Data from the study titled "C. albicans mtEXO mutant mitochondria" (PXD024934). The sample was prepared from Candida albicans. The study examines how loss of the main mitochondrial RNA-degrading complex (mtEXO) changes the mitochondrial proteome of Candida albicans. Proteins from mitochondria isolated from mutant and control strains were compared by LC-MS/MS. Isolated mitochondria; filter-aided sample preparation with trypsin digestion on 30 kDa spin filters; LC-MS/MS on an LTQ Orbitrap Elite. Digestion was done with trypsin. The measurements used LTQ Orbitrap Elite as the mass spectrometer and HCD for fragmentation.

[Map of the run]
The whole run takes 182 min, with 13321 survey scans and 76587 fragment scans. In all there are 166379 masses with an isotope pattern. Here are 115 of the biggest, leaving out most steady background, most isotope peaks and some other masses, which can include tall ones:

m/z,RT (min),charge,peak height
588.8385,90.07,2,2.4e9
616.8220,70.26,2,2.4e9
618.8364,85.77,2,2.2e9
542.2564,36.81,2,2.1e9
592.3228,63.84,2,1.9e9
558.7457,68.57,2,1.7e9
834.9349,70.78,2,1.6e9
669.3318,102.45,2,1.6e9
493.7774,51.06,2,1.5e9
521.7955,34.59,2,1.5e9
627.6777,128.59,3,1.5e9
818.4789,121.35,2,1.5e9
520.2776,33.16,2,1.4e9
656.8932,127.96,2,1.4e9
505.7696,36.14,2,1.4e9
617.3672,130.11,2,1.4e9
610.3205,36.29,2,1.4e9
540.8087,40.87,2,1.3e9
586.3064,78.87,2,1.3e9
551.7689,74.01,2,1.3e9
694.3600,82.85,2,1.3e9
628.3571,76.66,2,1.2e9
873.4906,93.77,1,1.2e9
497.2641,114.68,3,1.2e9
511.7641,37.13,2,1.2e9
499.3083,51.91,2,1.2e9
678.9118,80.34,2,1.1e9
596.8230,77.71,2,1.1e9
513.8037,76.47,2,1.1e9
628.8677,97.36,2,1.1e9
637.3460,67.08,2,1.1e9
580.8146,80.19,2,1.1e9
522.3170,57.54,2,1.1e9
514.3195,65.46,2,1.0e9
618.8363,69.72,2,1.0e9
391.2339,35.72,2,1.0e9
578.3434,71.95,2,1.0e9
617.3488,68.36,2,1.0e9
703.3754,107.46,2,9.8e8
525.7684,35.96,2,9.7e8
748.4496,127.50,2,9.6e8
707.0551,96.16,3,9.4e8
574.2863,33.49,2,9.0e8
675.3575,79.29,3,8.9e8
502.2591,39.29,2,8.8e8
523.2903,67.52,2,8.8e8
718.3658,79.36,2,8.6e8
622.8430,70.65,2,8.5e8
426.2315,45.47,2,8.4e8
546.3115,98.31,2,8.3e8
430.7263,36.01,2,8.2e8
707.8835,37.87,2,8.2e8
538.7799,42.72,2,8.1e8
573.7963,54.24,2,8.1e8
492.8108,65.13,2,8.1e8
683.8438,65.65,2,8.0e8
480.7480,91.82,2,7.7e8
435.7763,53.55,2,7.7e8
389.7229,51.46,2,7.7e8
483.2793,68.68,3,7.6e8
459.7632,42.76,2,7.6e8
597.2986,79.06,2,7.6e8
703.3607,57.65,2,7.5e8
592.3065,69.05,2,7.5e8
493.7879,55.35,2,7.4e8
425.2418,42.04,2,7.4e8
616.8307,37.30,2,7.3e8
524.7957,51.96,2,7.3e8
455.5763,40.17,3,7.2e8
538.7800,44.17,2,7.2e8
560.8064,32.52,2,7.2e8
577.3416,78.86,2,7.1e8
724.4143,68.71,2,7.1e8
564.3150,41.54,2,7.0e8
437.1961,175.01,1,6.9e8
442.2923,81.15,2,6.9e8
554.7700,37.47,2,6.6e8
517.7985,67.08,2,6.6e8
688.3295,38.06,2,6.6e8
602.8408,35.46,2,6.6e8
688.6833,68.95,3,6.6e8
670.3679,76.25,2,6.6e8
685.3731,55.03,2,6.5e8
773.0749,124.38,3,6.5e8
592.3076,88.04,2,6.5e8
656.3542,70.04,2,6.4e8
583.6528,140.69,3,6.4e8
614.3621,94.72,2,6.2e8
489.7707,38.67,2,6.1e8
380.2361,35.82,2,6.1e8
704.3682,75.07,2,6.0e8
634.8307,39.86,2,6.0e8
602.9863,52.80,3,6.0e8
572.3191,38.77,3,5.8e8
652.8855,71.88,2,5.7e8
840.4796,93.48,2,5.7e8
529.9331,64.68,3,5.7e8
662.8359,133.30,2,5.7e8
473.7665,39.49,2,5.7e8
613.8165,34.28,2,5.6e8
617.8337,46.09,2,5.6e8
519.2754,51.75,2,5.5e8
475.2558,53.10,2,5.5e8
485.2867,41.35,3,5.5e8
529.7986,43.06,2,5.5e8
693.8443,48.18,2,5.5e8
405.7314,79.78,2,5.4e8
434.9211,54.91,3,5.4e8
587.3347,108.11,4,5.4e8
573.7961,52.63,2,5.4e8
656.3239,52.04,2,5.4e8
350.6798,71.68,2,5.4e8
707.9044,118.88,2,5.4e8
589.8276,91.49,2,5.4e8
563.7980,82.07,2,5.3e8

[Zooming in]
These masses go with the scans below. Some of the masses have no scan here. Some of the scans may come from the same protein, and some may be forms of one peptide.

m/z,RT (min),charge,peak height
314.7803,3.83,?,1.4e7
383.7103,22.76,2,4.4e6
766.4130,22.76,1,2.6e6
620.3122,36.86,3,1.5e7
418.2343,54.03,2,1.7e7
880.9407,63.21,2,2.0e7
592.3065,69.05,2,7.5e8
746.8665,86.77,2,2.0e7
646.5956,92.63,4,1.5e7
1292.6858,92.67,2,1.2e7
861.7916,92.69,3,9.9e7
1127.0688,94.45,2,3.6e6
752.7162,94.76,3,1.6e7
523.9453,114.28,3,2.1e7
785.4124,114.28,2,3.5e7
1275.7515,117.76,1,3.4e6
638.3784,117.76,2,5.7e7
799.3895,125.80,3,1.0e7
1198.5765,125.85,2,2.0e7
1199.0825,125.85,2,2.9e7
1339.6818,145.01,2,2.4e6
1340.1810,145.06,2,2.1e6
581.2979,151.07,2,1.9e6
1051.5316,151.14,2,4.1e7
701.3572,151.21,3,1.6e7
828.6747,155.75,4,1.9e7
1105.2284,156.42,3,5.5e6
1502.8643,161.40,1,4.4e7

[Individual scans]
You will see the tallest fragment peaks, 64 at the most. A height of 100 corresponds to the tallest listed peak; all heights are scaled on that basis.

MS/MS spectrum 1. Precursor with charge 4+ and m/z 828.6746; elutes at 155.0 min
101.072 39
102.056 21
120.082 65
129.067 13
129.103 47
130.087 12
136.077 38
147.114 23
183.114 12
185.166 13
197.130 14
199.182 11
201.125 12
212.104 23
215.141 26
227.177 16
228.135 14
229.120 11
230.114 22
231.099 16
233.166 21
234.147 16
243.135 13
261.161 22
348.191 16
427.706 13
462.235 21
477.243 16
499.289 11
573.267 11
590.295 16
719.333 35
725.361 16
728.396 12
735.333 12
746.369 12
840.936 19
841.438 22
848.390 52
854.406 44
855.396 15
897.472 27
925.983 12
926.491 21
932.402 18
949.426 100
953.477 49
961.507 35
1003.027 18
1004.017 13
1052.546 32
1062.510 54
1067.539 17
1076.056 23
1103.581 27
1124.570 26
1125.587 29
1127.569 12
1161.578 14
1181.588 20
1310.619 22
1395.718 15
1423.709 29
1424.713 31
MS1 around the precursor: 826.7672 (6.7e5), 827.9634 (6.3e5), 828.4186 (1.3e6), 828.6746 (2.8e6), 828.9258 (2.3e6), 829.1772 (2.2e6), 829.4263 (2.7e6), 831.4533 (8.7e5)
Sequence: DRPNLEEVVEELKELGATQVITEEQNNSK
Est. probability: 99%
From: enoyl-[acyl-carrier-protein] reductase (ETR1, A0A1D8PIW1)
Annotation:
Imm-Q 101.072
Imm-E 102.056
GA internal 129.067
y1-H2O+ 129.103
y1-NH3+ 130.087
y1+ 147.114
IT-H2O internal 197.130
EV-CO internal 201.125
PN internal 212.104
IT internal 215.141
NL internal 228.135
EV internal 229.120
TQ internal 230.114
TE internal 231.099
y2+ 234.147
LE internal 243.135
y3+ 348.191
b7++ 427.706
y4+ 462.235
b8++ 477.243
y5-NH3+ 573.267
y5+ 590.295
y6+ 719.333
b6+ 725.361
b14++ 840.936
b14++ isotope 841.438
y7+ 848.390
b7+ 854.406
b15++ 897.472
b16++ 925.983
b16++ isotope 926.491
y8-NH3+ 932.402
y8+ 949.426
b8+ 953.477
b17++ 961.507
b18-H2O++ 1003.027
b9+ 1052.546
y9+ 1062.510
b19-NH3++ 1067.539
b19++ 1076.056
b20++ 1125.587
y10+ 1161.578
b10+ 1181.588
b11+ 1310.619
a12+ 1395.718
b12+ 1423.709
b12+ isotope 1424.713

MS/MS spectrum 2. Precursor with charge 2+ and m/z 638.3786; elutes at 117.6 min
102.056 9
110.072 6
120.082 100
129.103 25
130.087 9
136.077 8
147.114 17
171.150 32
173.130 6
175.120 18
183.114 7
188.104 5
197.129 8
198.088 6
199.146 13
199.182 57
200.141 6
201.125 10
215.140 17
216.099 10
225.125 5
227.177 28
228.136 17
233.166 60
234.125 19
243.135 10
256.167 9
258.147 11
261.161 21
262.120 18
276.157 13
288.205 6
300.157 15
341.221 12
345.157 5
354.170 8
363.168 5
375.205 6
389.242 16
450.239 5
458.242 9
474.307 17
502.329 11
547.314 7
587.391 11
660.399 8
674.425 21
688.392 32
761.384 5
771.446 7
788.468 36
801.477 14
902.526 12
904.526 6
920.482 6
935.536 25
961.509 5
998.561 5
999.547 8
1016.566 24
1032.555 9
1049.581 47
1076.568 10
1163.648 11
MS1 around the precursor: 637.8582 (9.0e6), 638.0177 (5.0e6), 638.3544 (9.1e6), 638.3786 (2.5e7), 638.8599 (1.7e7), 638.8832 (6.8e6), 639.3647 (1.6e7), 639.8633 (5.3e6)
Sequence: LLNFNSISVIR
Est. probability: 99%
From: enoyl-[acyl-carrier-protein] reductase (ETR1, A0A1D8PIW1)
Annotation:
Imm-F 120.082
y1+ 175.120
a2+ 199.182
b2+ 227.177
y2+ 288.205
b3+ 341.221
y4+ 474.307
y5+ 587.391
y6+ 674.425
y7-NH3+ 771.446
y7+ 788.468
y8+ 935.536
y9-NH3+ 1032.555
y9+ 1049.581
Another precursor seems to contribute: IFNTIGEILEK [z=2] - y1+ 147.114, b2+ 261.161, y2+ 276.157, b3+ 375.205, y3+ 389.242, y4+ 502.329, y6+ 688.392, y7+ 801.477, y8+ 902.526, y9+ 1016.566

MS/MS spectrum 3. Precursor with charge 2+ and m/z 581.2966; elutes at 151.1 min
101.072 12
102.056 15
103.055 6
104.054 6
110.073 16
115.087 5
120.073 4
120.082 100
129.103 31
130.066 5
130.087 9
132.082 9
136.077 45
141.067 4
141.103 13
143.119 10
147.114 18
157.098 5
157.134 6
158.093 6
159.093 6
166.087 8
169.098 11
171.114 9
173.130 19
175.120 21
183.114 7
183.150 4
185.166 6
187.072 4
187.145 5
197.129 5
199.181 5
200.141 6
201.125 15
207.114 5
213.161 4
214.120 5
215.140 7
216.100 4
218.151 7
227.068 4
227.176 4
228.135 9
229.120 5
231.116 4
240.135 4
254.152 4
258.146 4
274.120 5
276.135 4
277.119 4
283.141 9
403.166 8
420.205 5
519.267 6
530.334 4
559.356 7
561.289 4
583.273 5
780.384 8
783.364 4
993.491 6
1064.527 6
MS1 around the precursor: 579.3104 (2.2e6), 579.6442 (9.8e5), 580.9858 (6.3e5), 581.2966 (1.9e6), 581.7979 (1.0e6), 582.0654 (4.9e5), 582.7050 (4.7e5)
Sequence: PANVNFGTWR
Est. probability: 80%
Other candidates: something else, 20%
From: enoyl-[acyl-carrier-protein] reductase (ETR1, A0A1D8PIW1), if the peptide is right
Annotation:
Imm-F 120.082
a2+ 141.103
y1-NH3+ 158.093
Imm-W 159.093
b2+ 169.098
y1+ 175.120
b3+ 283.141
y4+ 519.267
y6+ 780.384
y8+ 993.491
y9+ 1064.527

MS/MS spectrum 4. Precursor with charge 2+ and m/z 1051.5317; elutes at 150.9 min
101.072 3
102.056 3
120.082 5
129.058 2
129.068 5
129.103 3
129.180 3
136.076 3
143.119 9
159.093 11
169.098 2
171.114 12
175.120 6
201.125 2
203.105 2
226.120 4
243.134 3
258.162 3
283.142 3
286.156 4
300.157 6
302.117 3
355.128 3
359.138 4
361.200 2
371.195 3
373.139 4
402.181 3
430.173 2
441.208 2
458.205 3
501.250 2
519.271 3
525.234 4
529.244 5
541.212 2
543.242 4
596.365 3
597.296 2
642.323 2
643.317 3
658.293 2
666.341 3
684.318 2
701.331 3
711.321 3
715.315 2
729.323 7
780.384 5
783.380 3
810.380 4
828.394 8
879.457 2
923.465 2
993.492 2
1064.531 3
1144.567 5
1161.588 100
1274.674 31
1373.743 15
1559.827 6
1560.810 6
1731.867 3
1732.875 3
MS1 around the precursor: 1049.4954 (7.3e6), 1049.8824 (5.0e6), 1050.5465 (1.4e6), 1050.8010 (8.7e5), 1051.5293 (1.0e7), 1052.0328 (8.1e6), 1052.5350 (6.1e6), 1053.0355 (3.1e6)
Sequence: GLEAGDWVIPANVNFGTWR
Est. probability: 99%
From: enoyl-[acyl-carrier-protein] reductase (ETR1, A0A1D8PIW1)
Annotation:
AG-CO internal 101.072
Imm-E 102.056
Imm-F 120.082
AG internal 129.068
a2+ 143.119
Imm-W 159.093
PA internal 169.098
b2+ 171.114
y1+ 175.120
LE internal 243.134
WV-CO internal 258.162
PAN internal 283.142
WV internal 286.156
b3+ 300.157
DW internal 302.117
GDW internal 359.138
y2+ 361.200
b4+ 371.195
EAGD internal 373.139
AGDW internal 430.173
GDWV internal 458.205
y4+ 519.271
b6-H2O+ 525.234
b6+ 543.242
y5+ 666.341
a7+ 701.331
b7-H2O+ 711.321
b7+ 729.323
y6+ 780.384
b8-H2O+ 810.380
b8+ 828.394
y7+ 879.457
b9-H2O+ 923.465
y8+ 993.492
y9+ 1064.531
y10-NH3+ 1144.567
y10+ 1161.588
y11+ 1274.674
y12+ 1373.743
y13+ 1559.827
y15+ 1731.867
y15+ isotope 1732.875

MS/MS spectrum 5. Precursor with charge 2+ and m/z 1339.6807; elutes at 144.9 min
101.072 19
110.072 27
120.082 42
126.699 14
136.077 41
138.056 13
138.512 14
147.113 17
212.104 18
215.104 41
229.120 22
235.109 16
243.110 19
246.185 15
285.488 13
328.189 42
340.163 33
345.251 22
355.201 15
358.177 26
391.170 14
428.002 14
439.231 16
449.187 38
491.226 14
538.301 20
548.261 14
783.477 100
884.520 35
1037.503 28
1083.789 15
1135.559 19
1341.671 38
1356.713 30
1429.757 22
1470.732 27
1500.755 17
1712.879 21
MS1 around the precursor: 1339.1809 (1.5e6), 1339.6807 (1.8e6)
Sequence: DVLFTQNFEIDDENLTPNQVVVK at M+1
Est. probability: 90%
From: enoyl-[acyl-carrier-protein] reductase (ETR1, A0A1D8PIW1)
Annotation:
Imm-Q 101.072
Imm-F 120.082
y1+ 147.113
b2+ 215.104
y2+ 246.185
b3+ 328.189
PNQ internal 340.163
y3+ 345.251
PNQV internal 439.231
FTQN internal 491.226
PNQVV internal 538.301
y7+ 783.477
y8+ 884.520
y15+ 1712.879

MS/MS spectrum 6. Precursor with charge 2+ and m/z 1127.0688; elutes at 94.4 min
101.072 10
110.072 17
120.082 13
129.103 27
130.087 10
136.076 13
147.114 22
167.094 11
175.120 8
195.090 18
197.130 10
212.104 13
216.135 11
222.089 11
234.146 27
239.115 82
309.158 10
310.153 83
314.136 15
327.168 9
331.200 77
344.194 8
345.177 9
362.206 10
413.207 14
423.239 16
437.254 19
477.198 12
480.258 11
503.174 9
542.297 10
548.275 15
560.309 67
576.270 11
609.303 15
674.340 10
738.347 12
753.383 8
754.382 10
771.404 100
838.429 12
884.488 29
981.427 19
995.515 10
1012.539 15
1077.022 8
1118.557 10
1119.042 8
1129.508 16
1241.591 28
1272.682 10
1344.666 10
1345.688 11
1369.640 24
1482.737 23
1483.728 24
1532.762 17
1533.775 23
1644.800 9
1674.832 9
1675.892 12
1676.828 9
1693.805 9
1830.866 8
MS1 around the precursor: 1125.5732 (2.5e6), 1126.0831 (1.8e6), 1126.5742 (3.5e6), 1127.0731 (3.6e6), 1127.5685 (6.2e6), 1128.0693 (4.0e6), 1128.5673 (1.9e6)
Sequence: THALGEEQDFIQLPNPTQSK
Est. probability: 99%
From: enoyl-[acyl-carrier-protein] reductase (ETR1, A0A1D8PIW1)
Annotation:
Imm-Q 101.072
Imm-H 110.072
Imm-F 120.082
y1-H2O+ 129.103
y1-NH3+ 130.087
y1+ 147.114
PN internal 212.104
y2-H2O+ 216.135
y2+ 234.146
b2+ 239.115
PNP internal 309.158
b3+ 310.153
PTQ internal 327.168
y3-H2O+ 344.194
y3-NH3+ 345.177
y3+ 362.206
b4+ 423.239
b5+ 480.258
y5-H2O+ 542.297
y5+ 560.309
b6+ 609.303
y6+ 674.340
b7+ 738.347
y7-H2O+ 753.383
y7-NH3+ 754.382
y7+ 771.404
y8+ 884.488
b9+ 981.427
y9-NH3+ 995.515
y9+ 1012.539
parent-NH3++ 1118.557
b11+ 1241.591
y11+ 1272.682
b12+ 1369.640
b13+ 1482.737
b13+ isotope 1483.728
y14+ 1644.800
b15-NH3+ 1676.828
b15+ 1693.805
y16+ 1830.866

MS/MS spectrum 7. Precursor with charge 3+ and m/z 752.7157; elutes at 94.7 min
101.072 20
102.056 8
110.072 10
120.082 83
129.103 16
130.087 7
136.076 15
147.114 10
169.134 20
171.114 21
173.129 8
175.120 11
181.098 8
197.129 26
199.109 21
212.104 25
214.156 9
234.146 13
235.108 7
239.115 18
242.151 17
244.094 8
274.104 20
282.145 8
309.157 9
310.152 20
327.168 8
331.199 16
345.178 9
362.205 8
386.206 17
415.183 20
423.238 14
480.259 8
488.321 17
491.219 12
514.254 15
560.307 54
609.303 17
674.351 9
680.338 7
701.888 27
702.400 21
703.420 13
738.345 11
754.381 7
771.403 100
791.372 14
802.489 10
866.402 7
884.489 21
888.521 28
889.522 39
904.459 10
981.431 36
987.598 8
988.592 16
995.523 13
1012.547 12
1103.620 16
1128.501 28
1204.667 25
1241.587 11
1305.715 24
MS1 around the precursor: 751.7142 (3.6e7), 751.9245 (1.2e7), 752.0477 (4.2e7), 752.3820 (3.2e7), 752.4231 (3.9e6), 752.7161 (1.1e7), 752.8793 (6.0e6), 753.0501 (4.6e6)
Sequence: THALGEEQDFIQLPNPTQSK at M+3
Est. probability: 99%
From: enoyl-[acyl-carrier-protein] reductase (ETR1, A0A1D8PIW1)
Annotation:
Imm-Q 101.072
Imm-E 102.056
Imm-H 110.072
Imm-F 120.082
y1-H2O+ 129.103
y1-NH3+ 130.087
y1+ 147.114
LG internal 171.114
PT-H2O internal 181.098
PT internal 199.109
PN internal 212.104
IQ-CO internal 214.156
y2+ 234.146
b2+ 239.115
IQ internal 242.151
QD internal 244.094
PNP internal 309.157
b3+ 310.152
PTQ internal 327.168
y3-NH3+ 345.178
y3+ 362.205
y7++ 386.206
b4+ 423.238
b5+ 480.259
b9++ 491.219
y5+ 560.307
b6+ 609.303
y6+ 674.351
b7+ 738.345
y7-NH3+ 754.381
y7+ 771.403
b8+ 866.402
y8+ 884.489
b9+ 981.431
y9-NH3+ 995.523
y9+ 1012.547
b10+ 1128.501
b11+ 1241.587

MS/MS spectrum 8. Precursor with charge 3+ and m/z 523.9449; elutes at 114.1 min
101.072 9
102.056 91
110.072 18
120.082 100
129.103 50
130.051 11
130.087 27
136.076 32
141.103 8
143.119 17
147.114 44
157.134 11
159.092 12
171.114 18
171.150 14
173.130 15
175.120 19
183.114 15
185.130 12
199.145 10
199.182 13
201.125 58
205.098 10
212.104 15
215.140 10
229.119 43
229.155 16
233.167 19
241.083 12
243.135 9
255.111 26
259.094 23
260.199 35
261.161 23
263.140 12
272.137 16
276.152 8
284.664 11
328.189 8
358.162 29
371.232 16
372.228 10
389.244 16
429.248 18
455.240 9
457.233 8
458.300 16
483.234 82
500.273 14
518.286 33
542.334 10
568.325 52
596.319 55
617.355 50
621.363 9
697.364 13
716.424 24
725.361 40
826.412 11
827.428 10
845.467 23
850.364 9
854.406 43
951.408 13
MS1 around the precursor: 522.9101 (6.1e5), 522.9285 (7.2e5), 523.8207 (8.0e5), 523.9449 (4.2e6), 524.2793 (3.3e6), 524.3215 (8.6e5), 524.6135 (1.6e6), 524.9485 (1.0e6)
Against scan 1, this peptide measures about 1741.86 Da lighter. The peaks in common include that scan's b6+, b7+ and y1+.
Sequence: DRPNLEEVVEELK
Est. probability: 99%
From: enoyl-[acyl-carrier-protein] reductase (ETR1, A0A1D8PIW1)
Annotation:
Imm-E 102.056
y1-H2O+ 129.103
y1-NH3+ 130.087
y1+ 147.114
b2-NH3+ 255.111
y2+ 260.199
b2+ 272.137
EVV internal 328.189
EEV internal 358.162
y3-H2O+ 371.232
y3+ 389.244
a4+ 455.240
EEVV internal 457.233
b4+ 483.234
y4-H2O+ 500.273
y4+ 518.286
a5+ 568.325
b5+ 596.319
y5+ 617.355
a6+ 697.364
y6+ 716.424
b6+ 725.361
a7+ 826.412
y7+ 845.467
b7+ 854.406

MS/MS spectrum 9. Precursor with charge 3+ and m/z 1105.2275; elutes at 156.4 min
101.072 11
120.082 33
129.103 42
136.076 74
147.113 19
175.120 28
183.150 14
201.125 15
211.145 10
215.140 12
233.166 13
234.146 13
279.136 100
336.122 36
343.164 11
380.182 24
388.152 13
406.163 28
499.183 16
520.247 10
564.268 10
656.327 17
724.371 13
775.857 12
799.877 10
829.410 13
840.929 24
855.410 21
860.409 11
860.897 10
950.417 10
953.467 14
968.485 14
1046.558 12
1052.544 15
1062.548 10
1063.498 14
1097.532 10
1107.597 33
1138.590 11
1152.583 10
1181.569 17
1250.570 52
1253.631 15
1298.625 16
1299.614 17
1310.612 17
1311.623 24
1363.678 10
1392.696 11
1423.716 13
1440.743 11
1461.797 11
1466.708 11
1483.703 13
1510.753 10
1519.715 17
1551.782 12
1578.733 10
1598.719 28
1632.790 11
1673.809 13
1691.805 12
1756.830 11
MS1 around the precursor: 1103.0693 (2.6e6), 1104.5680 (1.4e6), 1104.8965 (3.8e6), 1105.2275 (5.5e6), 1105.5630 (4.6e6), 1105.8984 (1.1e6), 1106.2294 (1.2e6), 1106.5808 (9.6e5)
Sequence: DRPNLEEVVEELKELGATQVITEEQNN[Deamidated]SK at M+1
Est. probability: 60%
Other candidates: DRPNLEEVVEELKELGATQVITEEQN[Deamidated]NSK at M+1, 20%; DRPNLEEVVEELKELGATQVITEEQ[Deamidated]NNSK at M+1, 10%
From: enoyl-[acyl-carrier-protein] reductase (ETR1, A0A1D8PIW1)
Annotation for the leading candidate:
Imm-Q 101.072
y1-H2O+ 129.103
y1+ 147.113
y2+ 234.146
b14++ 840.929
y8+ 950.417
b8+ 953.467
b9+ 1052.544
y9+ 1063.498
b10+ 1181.569
b11+ 1310.612
b11+ isotope 1311.623
b12+ 1423.716
y14+ 1519.715
b13+ 1551.782
y15+ 1632.790

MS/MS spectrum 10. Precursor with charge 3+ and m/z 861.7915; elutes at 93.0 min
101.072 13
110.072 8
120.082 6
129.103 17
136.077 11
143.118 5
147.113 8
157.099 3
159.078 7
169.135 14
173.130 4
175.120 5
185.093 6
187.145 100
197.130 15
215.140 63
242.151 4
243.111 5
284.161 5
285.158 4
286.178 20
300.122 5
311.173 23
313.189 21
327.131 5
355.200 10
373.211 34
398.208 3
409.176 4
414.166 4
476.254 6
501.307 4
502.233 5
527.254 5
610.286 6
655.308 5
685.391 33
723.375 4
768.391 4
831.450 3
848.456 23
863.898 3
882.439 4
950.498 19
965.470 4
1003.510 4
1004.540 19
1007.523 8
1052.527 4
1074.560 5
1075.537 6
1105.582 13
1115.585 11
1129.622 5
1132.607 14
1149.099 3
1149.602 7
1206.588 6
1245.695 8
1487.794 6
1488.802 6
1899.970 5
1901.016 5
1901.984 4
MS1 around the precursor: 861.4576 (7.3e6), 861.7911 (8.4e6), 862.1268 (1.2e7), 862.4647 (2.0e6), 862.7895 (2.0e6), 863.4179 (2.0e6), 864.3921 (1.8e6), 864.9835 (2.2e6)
Sequence: TLASPVNPSDINQIQGVYPSKPEK at M+1
Est. probability: 99%
From: enoyl-[acyl-carrier-protein] reductase (ETR1, A0A1D8PIW1)
Annotation:
Imm-Q 101.072
y1-H2O+ 129.103
Imm-Y 136.077
y1+ 147.113
GV internal 157.099
AS internal 159.078
SP internal 185.093
a2+ 187.145
b2-H2O+ 197.130
b2+ 215.140
y4-H2O++ 242.151
NQ internal 243.111
SPV internal 284.161
QGV internal 285.158
b3+ 286.178
PSD internal 300.122
PVN internal 311.173
PSK internal 313.189
b4-H2O+ 355.200
b4+ 373.211
SPVN internal 398.208
NPSD internal 414.166
YPSK internal 476.254
y4+ 501.307
PVNPSD internal 610.286
PSDINQ internal 655.308
y6+ 685.391
y7+ 848.456
y17++ 950.498
b10-NH3+ 965.470
y9+ 1004.540
y18++ 1007.523
b21++ 1105.582
y10-NH3+ 1115.585
y10+ 1132.607
y21++ 1149.099
y21++ isotope 1149.602
y11+ 1245.695
y13+ 1487.794
y13+ isotope 1488.802

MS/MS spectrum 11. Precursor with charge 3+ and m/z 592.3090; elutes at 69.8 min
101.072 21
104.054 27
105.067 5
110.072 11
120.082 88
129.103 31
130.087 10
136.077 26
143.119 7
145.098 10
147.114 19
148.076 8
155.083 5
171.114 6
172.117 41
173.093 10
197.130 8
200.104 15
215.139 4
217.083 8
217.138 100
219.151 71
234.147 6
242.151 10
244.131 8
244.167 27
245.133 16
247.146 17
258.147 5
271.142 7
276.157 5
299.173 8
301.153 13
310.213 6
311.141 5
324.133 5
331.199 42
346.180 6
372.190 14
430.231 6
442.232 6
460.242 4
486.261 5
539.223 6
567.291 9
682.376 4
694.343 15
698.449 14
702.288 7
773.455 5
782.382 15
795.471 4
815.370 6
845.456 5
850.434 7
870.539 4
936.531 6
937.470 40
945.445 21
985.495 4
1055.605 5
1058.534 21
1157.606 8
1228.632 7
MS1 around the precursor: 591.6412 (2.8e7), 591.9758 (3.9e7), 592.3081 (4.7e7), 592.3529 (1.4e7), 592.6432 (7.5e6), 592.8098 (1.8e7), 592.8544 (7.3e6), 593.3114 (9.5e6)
Sequence: MITAQAVLYSQHGEPK at M+2
Est. probability: 99%
From: enoyl-[acyl-carrier-protein] reductase (ETR1, A0A1D8PIW1)
Annotation:
Imm-Q 101.072
Imm-M 104.054
Imm-H 110.072
y1-H2O+ 129.103
y1-NH3+ 130.087
Imm-Y 136.077
y1+ 147.114
a2+ 217.138
y2+ 244.167
b2+ 245.133
AQA internal 271.142
QAV internal 299.173
TAQ internal 301.153
HGE internal 324.133
b3+ 346.180
TAQA internal 372.190
y4+ 430.231
y5+ 567.291
y7+ 782.382
y8+ 945.445
y9+ 1058.534
y10+ 1157.606
y11+ 1228.632

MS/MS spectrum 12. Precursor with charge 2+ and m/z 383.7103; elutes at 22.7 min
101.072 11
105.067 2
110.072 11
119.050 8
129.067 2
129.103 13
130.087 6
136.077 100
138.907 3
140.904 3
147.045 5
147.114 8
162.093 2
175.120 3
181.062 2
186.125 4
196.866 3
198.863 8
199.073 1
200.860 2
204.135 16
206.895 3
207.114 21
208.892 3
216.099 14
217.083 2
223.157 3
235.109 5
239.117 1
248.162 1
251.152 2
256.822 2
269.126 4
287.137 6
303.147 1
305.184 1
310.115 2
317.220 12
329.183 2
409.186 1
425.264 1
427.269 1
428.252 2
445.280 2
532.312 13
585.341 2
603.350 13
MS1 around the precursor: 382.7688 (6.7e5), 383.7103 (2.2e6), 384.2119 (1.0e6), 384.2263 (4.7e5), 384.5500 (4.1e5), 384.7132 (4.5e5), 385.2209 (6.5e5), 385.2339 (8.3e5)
Sequence: YASQIGK
Est. probability: 99%
From: enoyl-[acyl-carrier-protein] reductase (ETR1, A0A1D8PIW1)
Annotation:
Imm-Q 101.072
y1-H2O+ 129.103
y1-NH3+ 130.087
Imm-Y 136.077
y1+ 147.114
y2-H2O+ 186.125
y2+ 204.135
a2+ 207.114
SQ internal 216.099
b2+ 235.109
ASQ-H2O internal 269.126
ASQ internal 287.137
y3+ 317.220
SQI internal 329.183
y4-H2O+ 427.269
y4-NH3+ 428.252
y4+ 445.280
y5+ 532.312
y6-H2O+ 585.341
y6+ 603.350

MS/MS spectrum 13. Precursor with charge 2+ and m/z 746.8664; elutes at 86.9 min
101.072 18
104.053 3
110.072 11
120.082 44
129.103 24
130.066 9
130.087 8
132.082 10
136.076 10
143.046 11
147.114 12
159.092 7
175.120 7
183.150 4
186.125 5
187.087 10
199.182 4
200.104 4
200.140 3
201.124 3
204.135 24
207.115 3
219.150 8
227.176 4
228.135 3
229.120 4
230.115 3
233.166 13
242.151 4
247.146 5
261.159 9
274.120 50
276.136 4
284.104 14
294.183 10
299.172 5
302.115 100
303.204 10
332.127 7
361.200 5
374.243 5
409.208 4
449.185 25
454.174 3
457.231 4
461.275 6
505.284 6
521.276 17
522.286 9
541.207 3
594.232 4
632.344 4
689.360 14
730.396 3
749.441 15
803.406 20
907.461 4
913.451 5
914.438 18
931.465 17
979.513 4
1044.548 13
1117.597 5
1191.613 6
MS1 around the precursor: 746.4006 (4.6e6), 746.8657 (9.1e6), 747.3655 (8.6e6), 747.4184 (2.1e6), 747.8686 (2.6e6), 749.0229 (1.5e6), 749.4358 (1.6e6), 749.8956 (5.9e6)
Sequence: DWFIQNGGNSAVGK
Est. probability: 99%
From: enoyl-[acyl-carrier-protein] reductase (ETR1, A0A1D8PIW1)
Annotation:
Imm-Q 101.072
Imm-F 120.082
y1-H2O+ 129.103
y1-NH3+ 130.087
y1+ 147.114
Imm-W 159.092
y2-H2O+ 186.125
y2+ 204.135
AVG internal 228.135
FI-CO internal 233.166
IQ internal 242.151
FI internal 261.159
a2+ 274.120
b2-H2O+ 284.104
b2+ 302.115
y3+ 303.204
y4+ 374.243
b3+ 449.185
y10-H2O++ 457.231
y5+ 461.275
y7+ 632.344
y8+ 689.360
y9+ 803.406
y10-H2O+ 913.451
y10-NH3+ 914.438
y10+ 931.465
y11+ 1044.548
y12+ 1191.613

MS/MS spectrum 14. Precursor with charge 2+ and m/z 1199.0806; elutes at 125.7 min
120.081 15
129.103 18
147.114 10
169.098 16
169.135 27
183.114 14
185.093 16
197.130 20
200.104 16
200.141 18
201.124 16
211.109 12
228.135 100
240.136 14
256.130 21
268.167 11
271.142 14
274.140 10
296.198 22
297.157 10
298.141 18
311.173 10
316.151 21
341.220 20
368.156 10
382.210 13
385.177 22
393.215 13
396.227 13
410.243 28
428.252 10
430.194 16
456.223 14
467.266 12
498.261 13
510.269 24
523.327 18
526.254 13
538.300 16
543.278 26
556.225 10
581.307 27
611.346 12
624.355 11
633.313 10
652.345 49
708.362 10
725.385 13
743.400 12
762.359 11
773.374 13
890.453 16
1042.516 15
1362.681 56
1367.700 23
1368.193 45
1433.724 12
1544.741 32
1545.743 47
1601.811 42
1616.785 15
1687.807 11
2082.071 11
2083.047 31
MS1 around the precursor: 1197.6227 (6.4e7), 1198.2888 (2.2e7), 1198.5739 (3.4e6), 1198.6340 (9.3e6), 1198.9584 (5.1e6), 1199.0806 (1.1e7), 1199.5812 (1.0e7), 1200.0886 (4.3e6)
Sequence: TTAFGTSEPAAPC[Carbamidomethyl]GNEGLFEVLK at M+1
Est. probability: 90%
From: enoyl-[acyl-carrier-protein] reductase (ETR1, A0A1D8PIW1)
Annotation:
Imm-F 120.081
y1-H2O+ 129.103
y1+ 147.114
b2-H2O+ 185.093
b3-H2O+ 256.130
b3+ 274.140
y11++ 633.313
y13-H2O++ 708.362
y12+ 1362.681
y13+ 1433.724
y15+ 1601.811

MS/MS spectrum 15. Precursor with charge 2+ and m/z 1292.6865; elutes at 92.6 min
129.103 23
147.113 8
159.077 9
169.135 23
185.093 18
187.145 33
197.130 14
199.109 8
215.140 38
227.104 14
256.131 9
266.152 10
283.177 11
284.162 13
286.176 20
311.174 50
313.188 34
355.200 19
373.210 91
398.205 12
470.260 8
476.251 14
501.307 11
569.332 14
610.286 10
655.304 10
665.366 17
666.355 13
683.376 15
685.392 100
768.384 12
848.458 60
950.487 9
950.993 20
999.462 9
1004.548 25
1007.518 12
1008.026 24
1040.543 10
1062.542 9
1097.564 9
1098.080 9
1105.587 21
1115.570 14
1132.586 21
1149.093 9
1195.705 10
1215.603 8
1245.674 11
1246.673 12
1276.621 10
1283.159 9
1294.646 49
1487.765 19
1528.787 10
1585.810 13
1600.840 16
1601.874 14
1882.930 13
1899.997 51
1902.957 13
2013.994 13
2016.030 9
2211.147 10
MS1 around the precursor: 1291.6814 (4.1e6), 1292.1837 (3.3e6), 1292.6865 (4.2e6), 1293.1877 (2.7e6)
Sequence: TLASPVNPSDINQIQGVYPSKPEK at M+2
Est. probability: 99%
From: enoyl-[acyl-carrier-protein] reductase (ETR1, A0A1D8PIW1)
Annotation:
y1-H2O+ 129.103
y1+ 147.113
AS internal 159.077
SP internal 185.093
a2+ 187.145
b2-H2O+ 197.130
PE-CO internal 199.109
b2+ 215.140
PE internal 227.104
ASP internal 256.131
SPV-H2O internal 266.152
SPV internal 284.162
b3+ 286.176
PVN internal 311.174
PSK internal 313.188
b4-H2O+ 355.200
b4+ 373.210
SPVN internal 398.205
b5+ 470.260
YPSK internal 476.251
y4+ 501.307
b6+ 569.332
PVNPSD internal 610.286
PSDINQ internal 655.304
b7-H2O+ 665.366
b7-NH3+ 666.355
b7+ 683.376
y6+ 685.392
y7+ 848.458
y17++ 950.487
y17++ isotope 950.993
y9+ 1004.548
y18++ 1007.518
y18++ isotope 1008.026
b21++ 1105.587
y10-NH3+ 1115.570
y10+ 1132.586
y21++ 1149.093
y11+ 1245.674
y11+ isotope 1246.673
parent-NH3++ 1283.159
y13+ 1487.765
y14+ 1600.840
y17-NH3+ 1882.930
y17+ 1899.997
y18+ 2013.994

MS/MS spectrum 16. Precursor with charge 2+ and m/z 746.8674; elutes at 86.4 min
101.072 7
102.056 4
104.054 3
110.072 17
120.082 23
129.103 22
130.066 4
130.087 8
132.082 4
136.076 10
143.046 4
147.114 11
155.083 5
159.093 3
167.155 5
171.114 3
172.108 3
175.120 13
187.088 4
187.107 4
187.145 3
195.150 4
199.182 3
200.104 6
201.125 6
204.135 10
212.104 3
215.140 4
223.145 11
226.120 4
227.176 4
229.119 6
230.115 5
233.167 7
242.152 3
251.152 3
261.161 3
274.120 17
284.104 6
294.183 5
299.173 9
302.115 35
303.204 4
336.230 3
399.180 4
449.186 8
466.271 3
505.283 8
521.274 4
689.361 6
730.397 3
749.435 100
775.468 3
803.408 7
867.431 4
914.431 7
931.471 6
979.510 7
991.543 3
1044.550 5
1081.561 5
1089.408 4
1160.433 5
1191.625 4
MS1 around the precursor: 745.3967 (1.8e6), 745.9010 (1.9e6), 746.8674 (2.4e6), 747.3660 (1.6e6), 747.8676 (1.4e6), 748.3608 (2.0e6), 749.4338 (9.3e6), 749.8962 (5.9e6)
Same precursor as scan 13. Recurring here: that scan's y1+, y2+, y3+, y8+, y9+, y10+, y11+ and y12+.
Sequence: DWFIQNGGNSAVGK
Est. probability: 99%
From: enoyl-[acyl-carrier-protein] reductase (ETR1, A0A1D8PIW1)
Annotation:
Imm-Q 101.072
Imm-F 120.082
y1-H2O+ 129.103
y1-NH3+ 130.087
y1+ 147.114
Imm-W 159.093
y2-NH3+ 187.107
y2+ 204.135
a2+ 274.120
b2-H2O+ 284.104
b2+ 302.115
y3+ 303.204
b3+ 449.186
y8+ 689.361
y9+ 803.408
y10-NH3+ 914.431
y10+ 931.471
y11+ 1044.550
y12+ 1191.625

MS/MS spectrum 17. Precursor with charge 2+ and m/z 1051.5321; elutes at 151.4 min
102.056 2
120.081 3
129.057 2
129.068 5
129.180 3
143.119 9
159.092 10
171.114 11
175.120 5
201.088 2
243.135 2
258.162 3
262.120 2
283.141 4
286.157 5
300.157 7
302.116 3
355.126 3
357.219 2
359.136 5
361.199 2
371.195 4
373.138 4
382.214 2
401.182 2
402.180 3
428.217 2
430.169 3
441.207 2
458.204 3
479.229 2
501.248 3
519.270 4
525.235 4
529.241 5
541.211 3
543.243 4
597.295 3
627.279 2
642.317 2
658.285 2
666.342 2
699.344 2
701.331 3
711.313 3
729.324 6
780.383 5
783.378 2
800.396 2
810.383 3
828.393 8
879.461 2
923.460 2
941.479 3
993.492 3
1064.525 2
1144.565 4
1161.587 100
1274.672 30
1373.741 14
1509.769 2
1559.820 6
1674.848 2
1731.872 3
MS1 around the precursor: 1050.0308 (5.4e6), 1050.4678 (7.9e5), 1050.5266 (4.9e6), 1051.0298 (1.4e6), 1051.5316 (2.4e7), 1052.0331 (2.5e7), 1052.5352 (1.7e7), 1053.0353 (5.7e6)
The same precursor as scan 4. The peaks in common include that scan's y6+, y8+, y9+, y10+, y11+, y12+, y13+ and y15+.
Sequence: GLEAGDWVIPANVNFGTWR
Est. probability: 99%
From: enoyl-[acyl-carrier-protein] reductase (ETR1, A0A1D8PIW1)
Annotation:
Imm-E 102.056
Imm-F 120.081
a2+ 143.119
Imm-W 159.092
b2+ 171.114
y1+ 175.120
EA internal 201.088
LE internal 243.135
WV-CO internal 258.162
NF internal 262.120
PAN internal 283.141
WV internal 286.157
b3+ 300.157
DW internal 302.116
GDW internal 359.136
y2+ 361.199
b4+ 371.195
EAGD internal 373.138
PANV internal 382.214
DWV internal 401.182
b5+ 428.217
GDWV internal 458.204
y4+ 519.270
b6-H2O+ 525.235
b6+ 543.243
y5+ 666.342
a7+ 701.331
b7-H2O+ 711.313
b7+ 729.324
y6+ 780.383
a8+ 800.396
b8-H2O+ 810.383
b8+ 828.393
b9-H2O+ 923.460
b9+ 941.479
y8+ 993.492
y9+ 1064.525
y10-NH3+ 1144.565
y10+ 1161.587
y11+ 1274.672
y12+ 1373.741
y13+ 1559.820
y14+ 1674.848
y15+ 1731.872

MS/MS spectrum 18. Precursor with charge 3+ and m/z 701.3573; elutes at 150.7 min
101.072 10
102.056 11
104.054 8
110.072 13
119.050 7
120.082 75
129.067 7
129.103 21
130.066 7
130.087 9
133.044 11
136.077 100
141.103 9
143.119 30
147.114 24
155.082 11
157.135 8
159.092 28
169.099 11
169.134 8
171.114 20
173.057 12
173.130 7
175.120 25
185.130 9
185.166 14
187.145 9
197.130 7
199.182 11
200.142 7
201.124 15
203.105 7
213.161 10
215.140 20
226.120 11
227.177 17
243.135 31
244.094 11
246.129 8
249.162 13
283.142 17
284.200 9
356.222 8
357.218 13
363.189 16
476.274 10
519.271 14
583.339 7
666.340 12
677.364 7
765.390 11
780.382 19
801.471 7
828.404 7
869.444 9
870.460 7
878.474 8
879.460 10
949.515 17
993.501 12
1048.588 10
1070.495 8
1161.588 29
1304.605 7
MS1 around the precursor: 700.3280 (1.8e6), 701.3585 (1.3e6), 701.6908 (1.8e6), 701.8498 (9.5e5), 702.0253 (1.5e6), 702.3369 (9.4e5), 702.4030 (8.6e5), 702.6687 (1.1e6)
The same neutral mass as scan 17, at another charge. The peaks in common include scan 17's b2+, y1+, y4+, y5+, y6+, y8+ and y10+.
Sequence: GLEAGDWVIPANVNFGTWR
Est. probability: 99%
From: enoyl-[acyl-carrier-protein] reductase (ETR1, A0A1D8PIW1)
Annotation:
Imm-E 102.056
Imm-F 120.082
a2+ 143.119
Imm-W 159.092
b2+ 171.114
y1+ 175.120
AGD internal 244.094
PAN internal 283.142
y4+ 519.271
y5+ 666.340
y6+ 780.382
y7+ 879.460
y8+ 993.501
y10+ 1161.588

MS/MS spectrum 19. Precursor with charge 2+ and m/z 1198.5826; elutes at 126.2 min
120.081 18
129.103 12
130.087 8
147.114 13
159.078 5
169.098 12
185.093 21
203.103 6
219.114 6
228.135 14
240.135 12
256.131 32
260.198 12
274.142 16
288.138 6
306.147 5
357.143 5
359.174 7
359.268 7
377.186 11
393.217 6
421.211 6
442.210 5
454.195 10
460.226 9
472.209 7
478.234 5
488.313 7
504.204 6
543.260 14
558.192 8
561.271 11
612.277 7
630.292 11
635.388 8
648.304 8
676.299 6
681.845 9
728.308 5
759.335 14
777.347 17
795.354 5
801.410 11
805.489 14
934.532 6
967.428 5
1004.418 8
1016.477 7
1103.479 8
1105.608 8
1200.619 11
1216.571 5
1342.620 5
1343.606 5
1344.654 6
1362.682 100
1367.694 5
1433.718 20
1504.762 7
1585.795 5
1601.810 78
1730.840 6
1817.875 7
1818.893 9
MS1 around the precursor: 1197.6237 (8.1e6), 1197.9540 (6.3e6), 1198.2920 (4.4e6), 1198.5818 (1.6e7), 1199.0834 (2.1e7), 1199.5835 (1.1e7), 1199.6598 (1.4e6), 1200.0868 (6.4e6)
Sequence: TTAFGTSEPAAPC[Carbamidomethyl]GNEGLFEVLK
Est. probability: 99%
From: enoyl-[acyl-carrier-protein] reductase (ETR1, A0A1D8PIW1)
Annotation:
Imm-F 120.081
y1-H2O+ 129.103
y1-NH3+ 130.087
y1+ 147.114
GT internal 159.078
PA internal 169.098
b2-H2O+ 185.093
b2+ 203.103
AF internal 219.114
PAA internal 240.135
b3-H2O+ 256.131
y2+ 260.198
b3+ 274.142
FGT-H2O internal 288.138
FGT internal 306.147
y3+ 359.268
TAFG internal 377.186
a4+ 393.217
b4+ 421.211
b5-H2O+ 460.226
b5+ 478.234
y4+ 488.313
b6-H2O+ 561.271
y5+ 635.388
b7-H2O+ 648.304
y12++ 681.845
b8-H2O+ 777.347
b8+ 795.354
y15++ 801.410
y7+ 805.489
y8+ 934.532
b11-H2O+ 1016.477
y10+ 1105.608
y12+ 1362.682
y13+ 1433.718
y14+ 1504.762
y15+ 1601.810
y16+ 1730.840
y17+ 1817.875
y17+ isotope 1818.893

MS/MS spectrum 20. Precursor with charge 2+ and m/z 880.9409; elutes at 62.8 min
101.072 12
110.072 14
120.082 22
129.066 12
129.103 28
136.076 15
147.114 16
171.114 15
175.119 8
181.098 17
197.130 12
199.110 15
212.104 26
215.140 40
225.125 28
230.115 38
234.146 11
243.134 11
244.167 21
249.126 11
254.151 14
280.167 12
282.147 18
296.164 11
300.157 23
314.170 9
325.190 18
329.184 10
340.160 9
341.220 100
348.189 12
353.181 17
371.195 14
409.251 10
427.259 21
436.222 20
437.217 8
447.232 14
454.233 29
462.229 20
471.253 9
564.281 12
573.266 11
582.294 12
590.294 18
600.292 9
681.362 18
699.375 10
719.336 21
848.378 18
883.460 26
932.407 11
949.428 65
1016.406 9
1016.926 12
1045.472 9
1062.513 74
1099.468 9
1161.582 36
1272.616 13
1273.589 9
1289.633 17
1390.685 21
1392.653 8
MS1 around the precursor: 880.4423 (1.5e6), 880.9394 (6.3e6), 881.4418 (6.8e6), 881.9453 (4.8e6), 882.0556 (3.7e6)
Relative to scan 1, the neutral mass is about 1550.80 Da lighter. The peaks in common include that scan's y3+, y4+, y5+, y6+, y7+, y8+, y9+ and y10+.
Sequence: ELGATQVITEEQNNSK
Est. probability: 99%
From: enoyl-[acyl-carrier-protein] reductase (ETR1, A0A1D8PIW1)
Annotation:
Imm-Q 101.072
GA internal 129.066
y1-H2O+ 129.103
y1+ 147.114
LG internal 171.114
TQ-H2O internal 212.104
a2+ 215.140
b2-H2O+ 225.125
TQ internal 230.115
y2+ 234.146
b2+ 243.134
b3-H2O+ 282.147
b3+ 300.157
TQV internal 329.184
QVI internal 341.220
y3+ 348.189
b4-H2O+ 353.181
b4+ 371.195
b5-H2O+ 454.233
y4+ 462.229
y5-NH3+ 573.266
b6-H2O+ 582.294
y5+ 590.294
b7-H2O+ 681.362
b7+ 699.375
y6+ 719.336
y7+ 848.378
y8-NH3+ 932.407
y8+ 949.428
y9+ 1062.513
y10+ 1161.582
y11-NH3+ 1272.616
y11+ 1289.633
y12+ 1390.685

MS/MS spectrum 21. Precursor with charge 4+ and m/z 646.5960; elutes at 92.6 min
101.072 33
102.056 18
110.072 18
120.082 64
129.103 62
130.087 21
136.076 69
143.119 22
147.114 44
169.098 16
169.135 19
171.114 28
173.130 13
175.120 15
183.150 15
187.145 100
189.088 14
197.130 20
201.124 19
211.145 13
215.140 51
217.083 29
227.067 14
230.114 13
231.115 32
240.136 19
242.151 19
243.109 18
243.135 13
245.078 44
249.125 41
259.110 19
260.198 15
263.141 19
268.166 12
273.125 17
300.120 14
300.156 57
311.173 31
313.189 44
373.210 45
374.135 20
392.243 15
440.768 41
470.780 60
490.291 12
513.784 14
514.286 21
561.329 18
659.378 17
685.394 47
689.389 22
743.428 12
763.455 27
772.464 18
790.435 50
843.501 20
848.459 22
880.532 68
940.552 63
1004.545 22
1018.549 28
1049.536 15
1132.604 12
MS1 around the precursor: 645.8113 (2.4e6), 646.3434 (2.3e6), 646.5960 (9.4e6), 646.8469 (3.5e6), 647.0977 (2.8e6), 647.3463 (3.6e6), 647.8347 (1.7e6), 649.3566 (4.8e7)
Sequence: TLASPVNPSDINQIQGVYPSKPEK at M+1
Est. probability: 85%
Other candidates: something else, 15%
From: enoyl-[acyl-carrier-protein] reductase (ETR1, A0A1D8PIW1)
Annotation:
Imm-Q 101.072
Imm-E 102.056
y1-H2O+ 129.103
y1-NH3+ 130.087
Imm-Y 136.076
y1+ 147.114
a2+ 187.145
b2-H2O+ 197.130
b2+ 215.140
y4-H2O++ 242.151
b3-H2O+ 268.166
PSD internal 300.120
PVN internal 311.173
PSK internal 313.189
b4+ 373.210
y6+ 685.394
y7+ 848.459
y9+ 1004.545
y10+ 1132.604

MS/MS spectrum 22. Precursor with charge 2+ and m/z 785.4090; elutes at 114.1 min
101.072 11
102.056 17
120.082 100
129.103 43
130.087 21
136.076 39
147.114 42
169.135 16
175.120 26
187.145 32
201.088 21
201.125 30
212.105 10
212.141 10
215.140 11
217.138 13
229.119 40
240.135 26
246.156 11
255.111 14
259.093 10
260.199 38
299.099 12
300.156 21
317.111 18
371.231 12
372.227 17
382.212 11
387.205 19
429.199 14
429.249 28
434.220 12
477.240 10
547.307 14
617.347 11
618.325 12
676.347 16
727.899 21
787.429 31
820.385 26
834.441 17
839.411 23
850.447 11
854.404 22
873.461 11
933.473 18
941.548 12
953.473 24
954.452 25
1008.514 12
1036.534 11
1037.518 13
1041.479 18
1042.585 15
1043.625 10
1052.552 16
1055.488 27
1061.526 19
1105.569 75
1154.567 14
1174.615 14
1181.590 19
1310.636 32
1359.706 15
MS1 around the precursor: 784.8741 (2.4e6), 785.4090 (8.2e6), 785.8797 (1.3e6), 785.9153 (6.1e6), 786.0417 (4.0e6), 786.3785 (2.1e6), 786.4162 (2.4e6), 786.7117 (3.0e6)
Same neutral mass as scan 8, at another charge and at about the same time. Shared peaks include that scan's b7+, y1+ and y2+.
Sequence: DRPNLEEVVEELK
Est. probability: 90%
From: enoyl-[acyl-carrier-protein] reductase (ETR1, A0A1D8PIW1)
Annotation:
Imm-E 102.056
y1-H2O+ 129.103
y1-NH3+ 130.087
y1+ 147.114
b2-NH3+ 255.111
y2+ 260.199
y3-H2O+ 371.231
b8++ 477.240
y12++ 727.899
b7+ 854.404
b8+ 953.473
b9+ 1052.552
b10+ 1181.590
b11+ 1310.636
Another precursor seems to contribute: DSNFPSAFAQELSR [z=2] - y1+ 175.120, b3+ 317.111, y7+ 850.447, y9+ 1008.514, y10+ 1105.569

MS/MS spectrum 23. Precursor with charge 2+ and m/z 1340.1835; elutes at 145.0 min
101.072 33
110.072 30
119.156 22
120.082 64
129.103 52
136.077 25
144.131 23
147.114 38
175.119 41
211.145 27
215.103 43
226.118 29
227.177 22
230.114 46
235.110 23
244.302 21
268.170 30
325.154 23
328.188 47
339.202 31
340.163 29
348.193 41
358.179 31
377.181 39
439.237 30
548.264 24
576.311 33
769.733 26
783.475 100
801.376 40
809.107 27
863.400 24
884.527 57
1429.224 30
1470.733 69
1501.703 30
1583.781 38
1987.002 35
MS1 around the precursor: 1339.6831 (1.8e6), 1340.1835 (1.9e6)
Sequence: DVLFTQNFEIDDENLTPNQVVVK at M+2
Est. probability: 90%
From: enoyl-[acyl-carrier-protein] reductase (ETR1, A0A1D8PIW1)
Annotation:
Imm-Q 101.072
Imm-F 120.082
y1-H2O+ 129.103
y1+ 147.114
b2+ 215.103
b3+ 328.188
PNQ internal 340.163
FTQ internal 377.181
b5+ 576.311
y7+ 783.475
b7-NH3+ 801.376
y8+ 884.527
y13+ 1470.733

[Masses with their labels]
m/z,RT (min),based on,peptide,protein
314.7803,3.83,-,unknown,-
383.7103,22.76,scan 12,YASQIGK,ETR1
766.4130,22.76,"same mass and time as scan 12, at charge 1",YASQIGK,ETR1
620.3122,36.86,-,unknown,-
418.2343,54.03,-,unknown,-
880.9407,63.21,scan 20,ELGATQVITEEQNNSK,ETR1
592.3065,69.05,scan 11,MITAQAVLYSQHGEPK at M+2,ETR1
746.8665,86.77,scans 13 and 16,DWFIQNGGNSAVGK,ETR1
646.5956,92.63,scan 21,TLASPVNPSDINQIQGVYPSKPEK at M+1,ETR1
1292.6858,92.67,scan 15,TLASPVNPSDINQIQGVYPSKPEK at M+2,ETR1
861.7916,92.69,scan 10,TLASPVNPSDINQIQGVYPSKPEK at M+1,ETR1
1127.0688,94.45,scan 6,THALGEEQDFIQLPNPTQSK,ETR1
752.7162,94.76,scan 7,THALGEEQDFIQLPNPTQSK at M+3,ETR1
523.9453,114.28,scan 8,DRPNLEEVVEELK,ETR1
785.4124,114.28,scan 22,DRPNLEEVVEELK,ETR1
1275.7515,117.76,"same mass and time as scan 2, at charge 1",LLNFNSISVIR,ETR1
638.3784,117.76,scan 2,LLNFNSISVIR,ETR1
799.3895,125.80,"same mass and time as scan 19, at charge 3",TTAFGTSEPAAPC[Carbamidomethyl]GNEGLFEVLK,ETR1
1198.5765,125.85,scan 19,TTAFGTSEPAAPC[Carbamidomethyl]GNEGLFEVLK,ETR1
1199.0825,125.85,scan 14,TTAFGTSEPAAPC[Carbamidomethyl]GNEGLFEVLK at M+1,ETR1
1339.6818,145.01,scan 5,DVLFTQNFEIDDENLTPNQVVVK at M+1,ETR1
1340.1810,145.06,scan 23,DVLFTQNFEIDDENLTPNQVVVK at M+2,ETR1
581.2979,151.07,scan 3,PANVNFGTWR (uncertain),"ETR1, if the peptide is right"
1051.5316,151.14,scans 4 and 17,GLEAGDWVIPANVNFGTWR,ETR1
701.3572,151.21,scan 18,GLEAGDWVIPANVNFGTWR,ETR1
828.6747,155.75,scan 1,DRPNLEEVVEELKELGATQVITEEQNNSK,ETR1
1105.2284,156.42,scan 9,DRPNLEEVVEELKELGATQVITEEQNN[Deamidated]SK at M+1 (uncertain),ETR1
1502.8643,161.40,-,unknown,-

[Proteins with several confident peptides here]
- Scans 1, 2, 4, 5, 6, 7, 8, 9, 10, 11, 12, 13, 14, 15, 16, 17, 18, 19, 20, 21, 22 and 23: 12 peptides of enoyl-[acyl-carrier-protein] reductase (ETR1, A0A1D8PIW1). These scans cover residues 1-86, 93-131 and 169-229 of its 364 residues. Scan 3 may belong here too.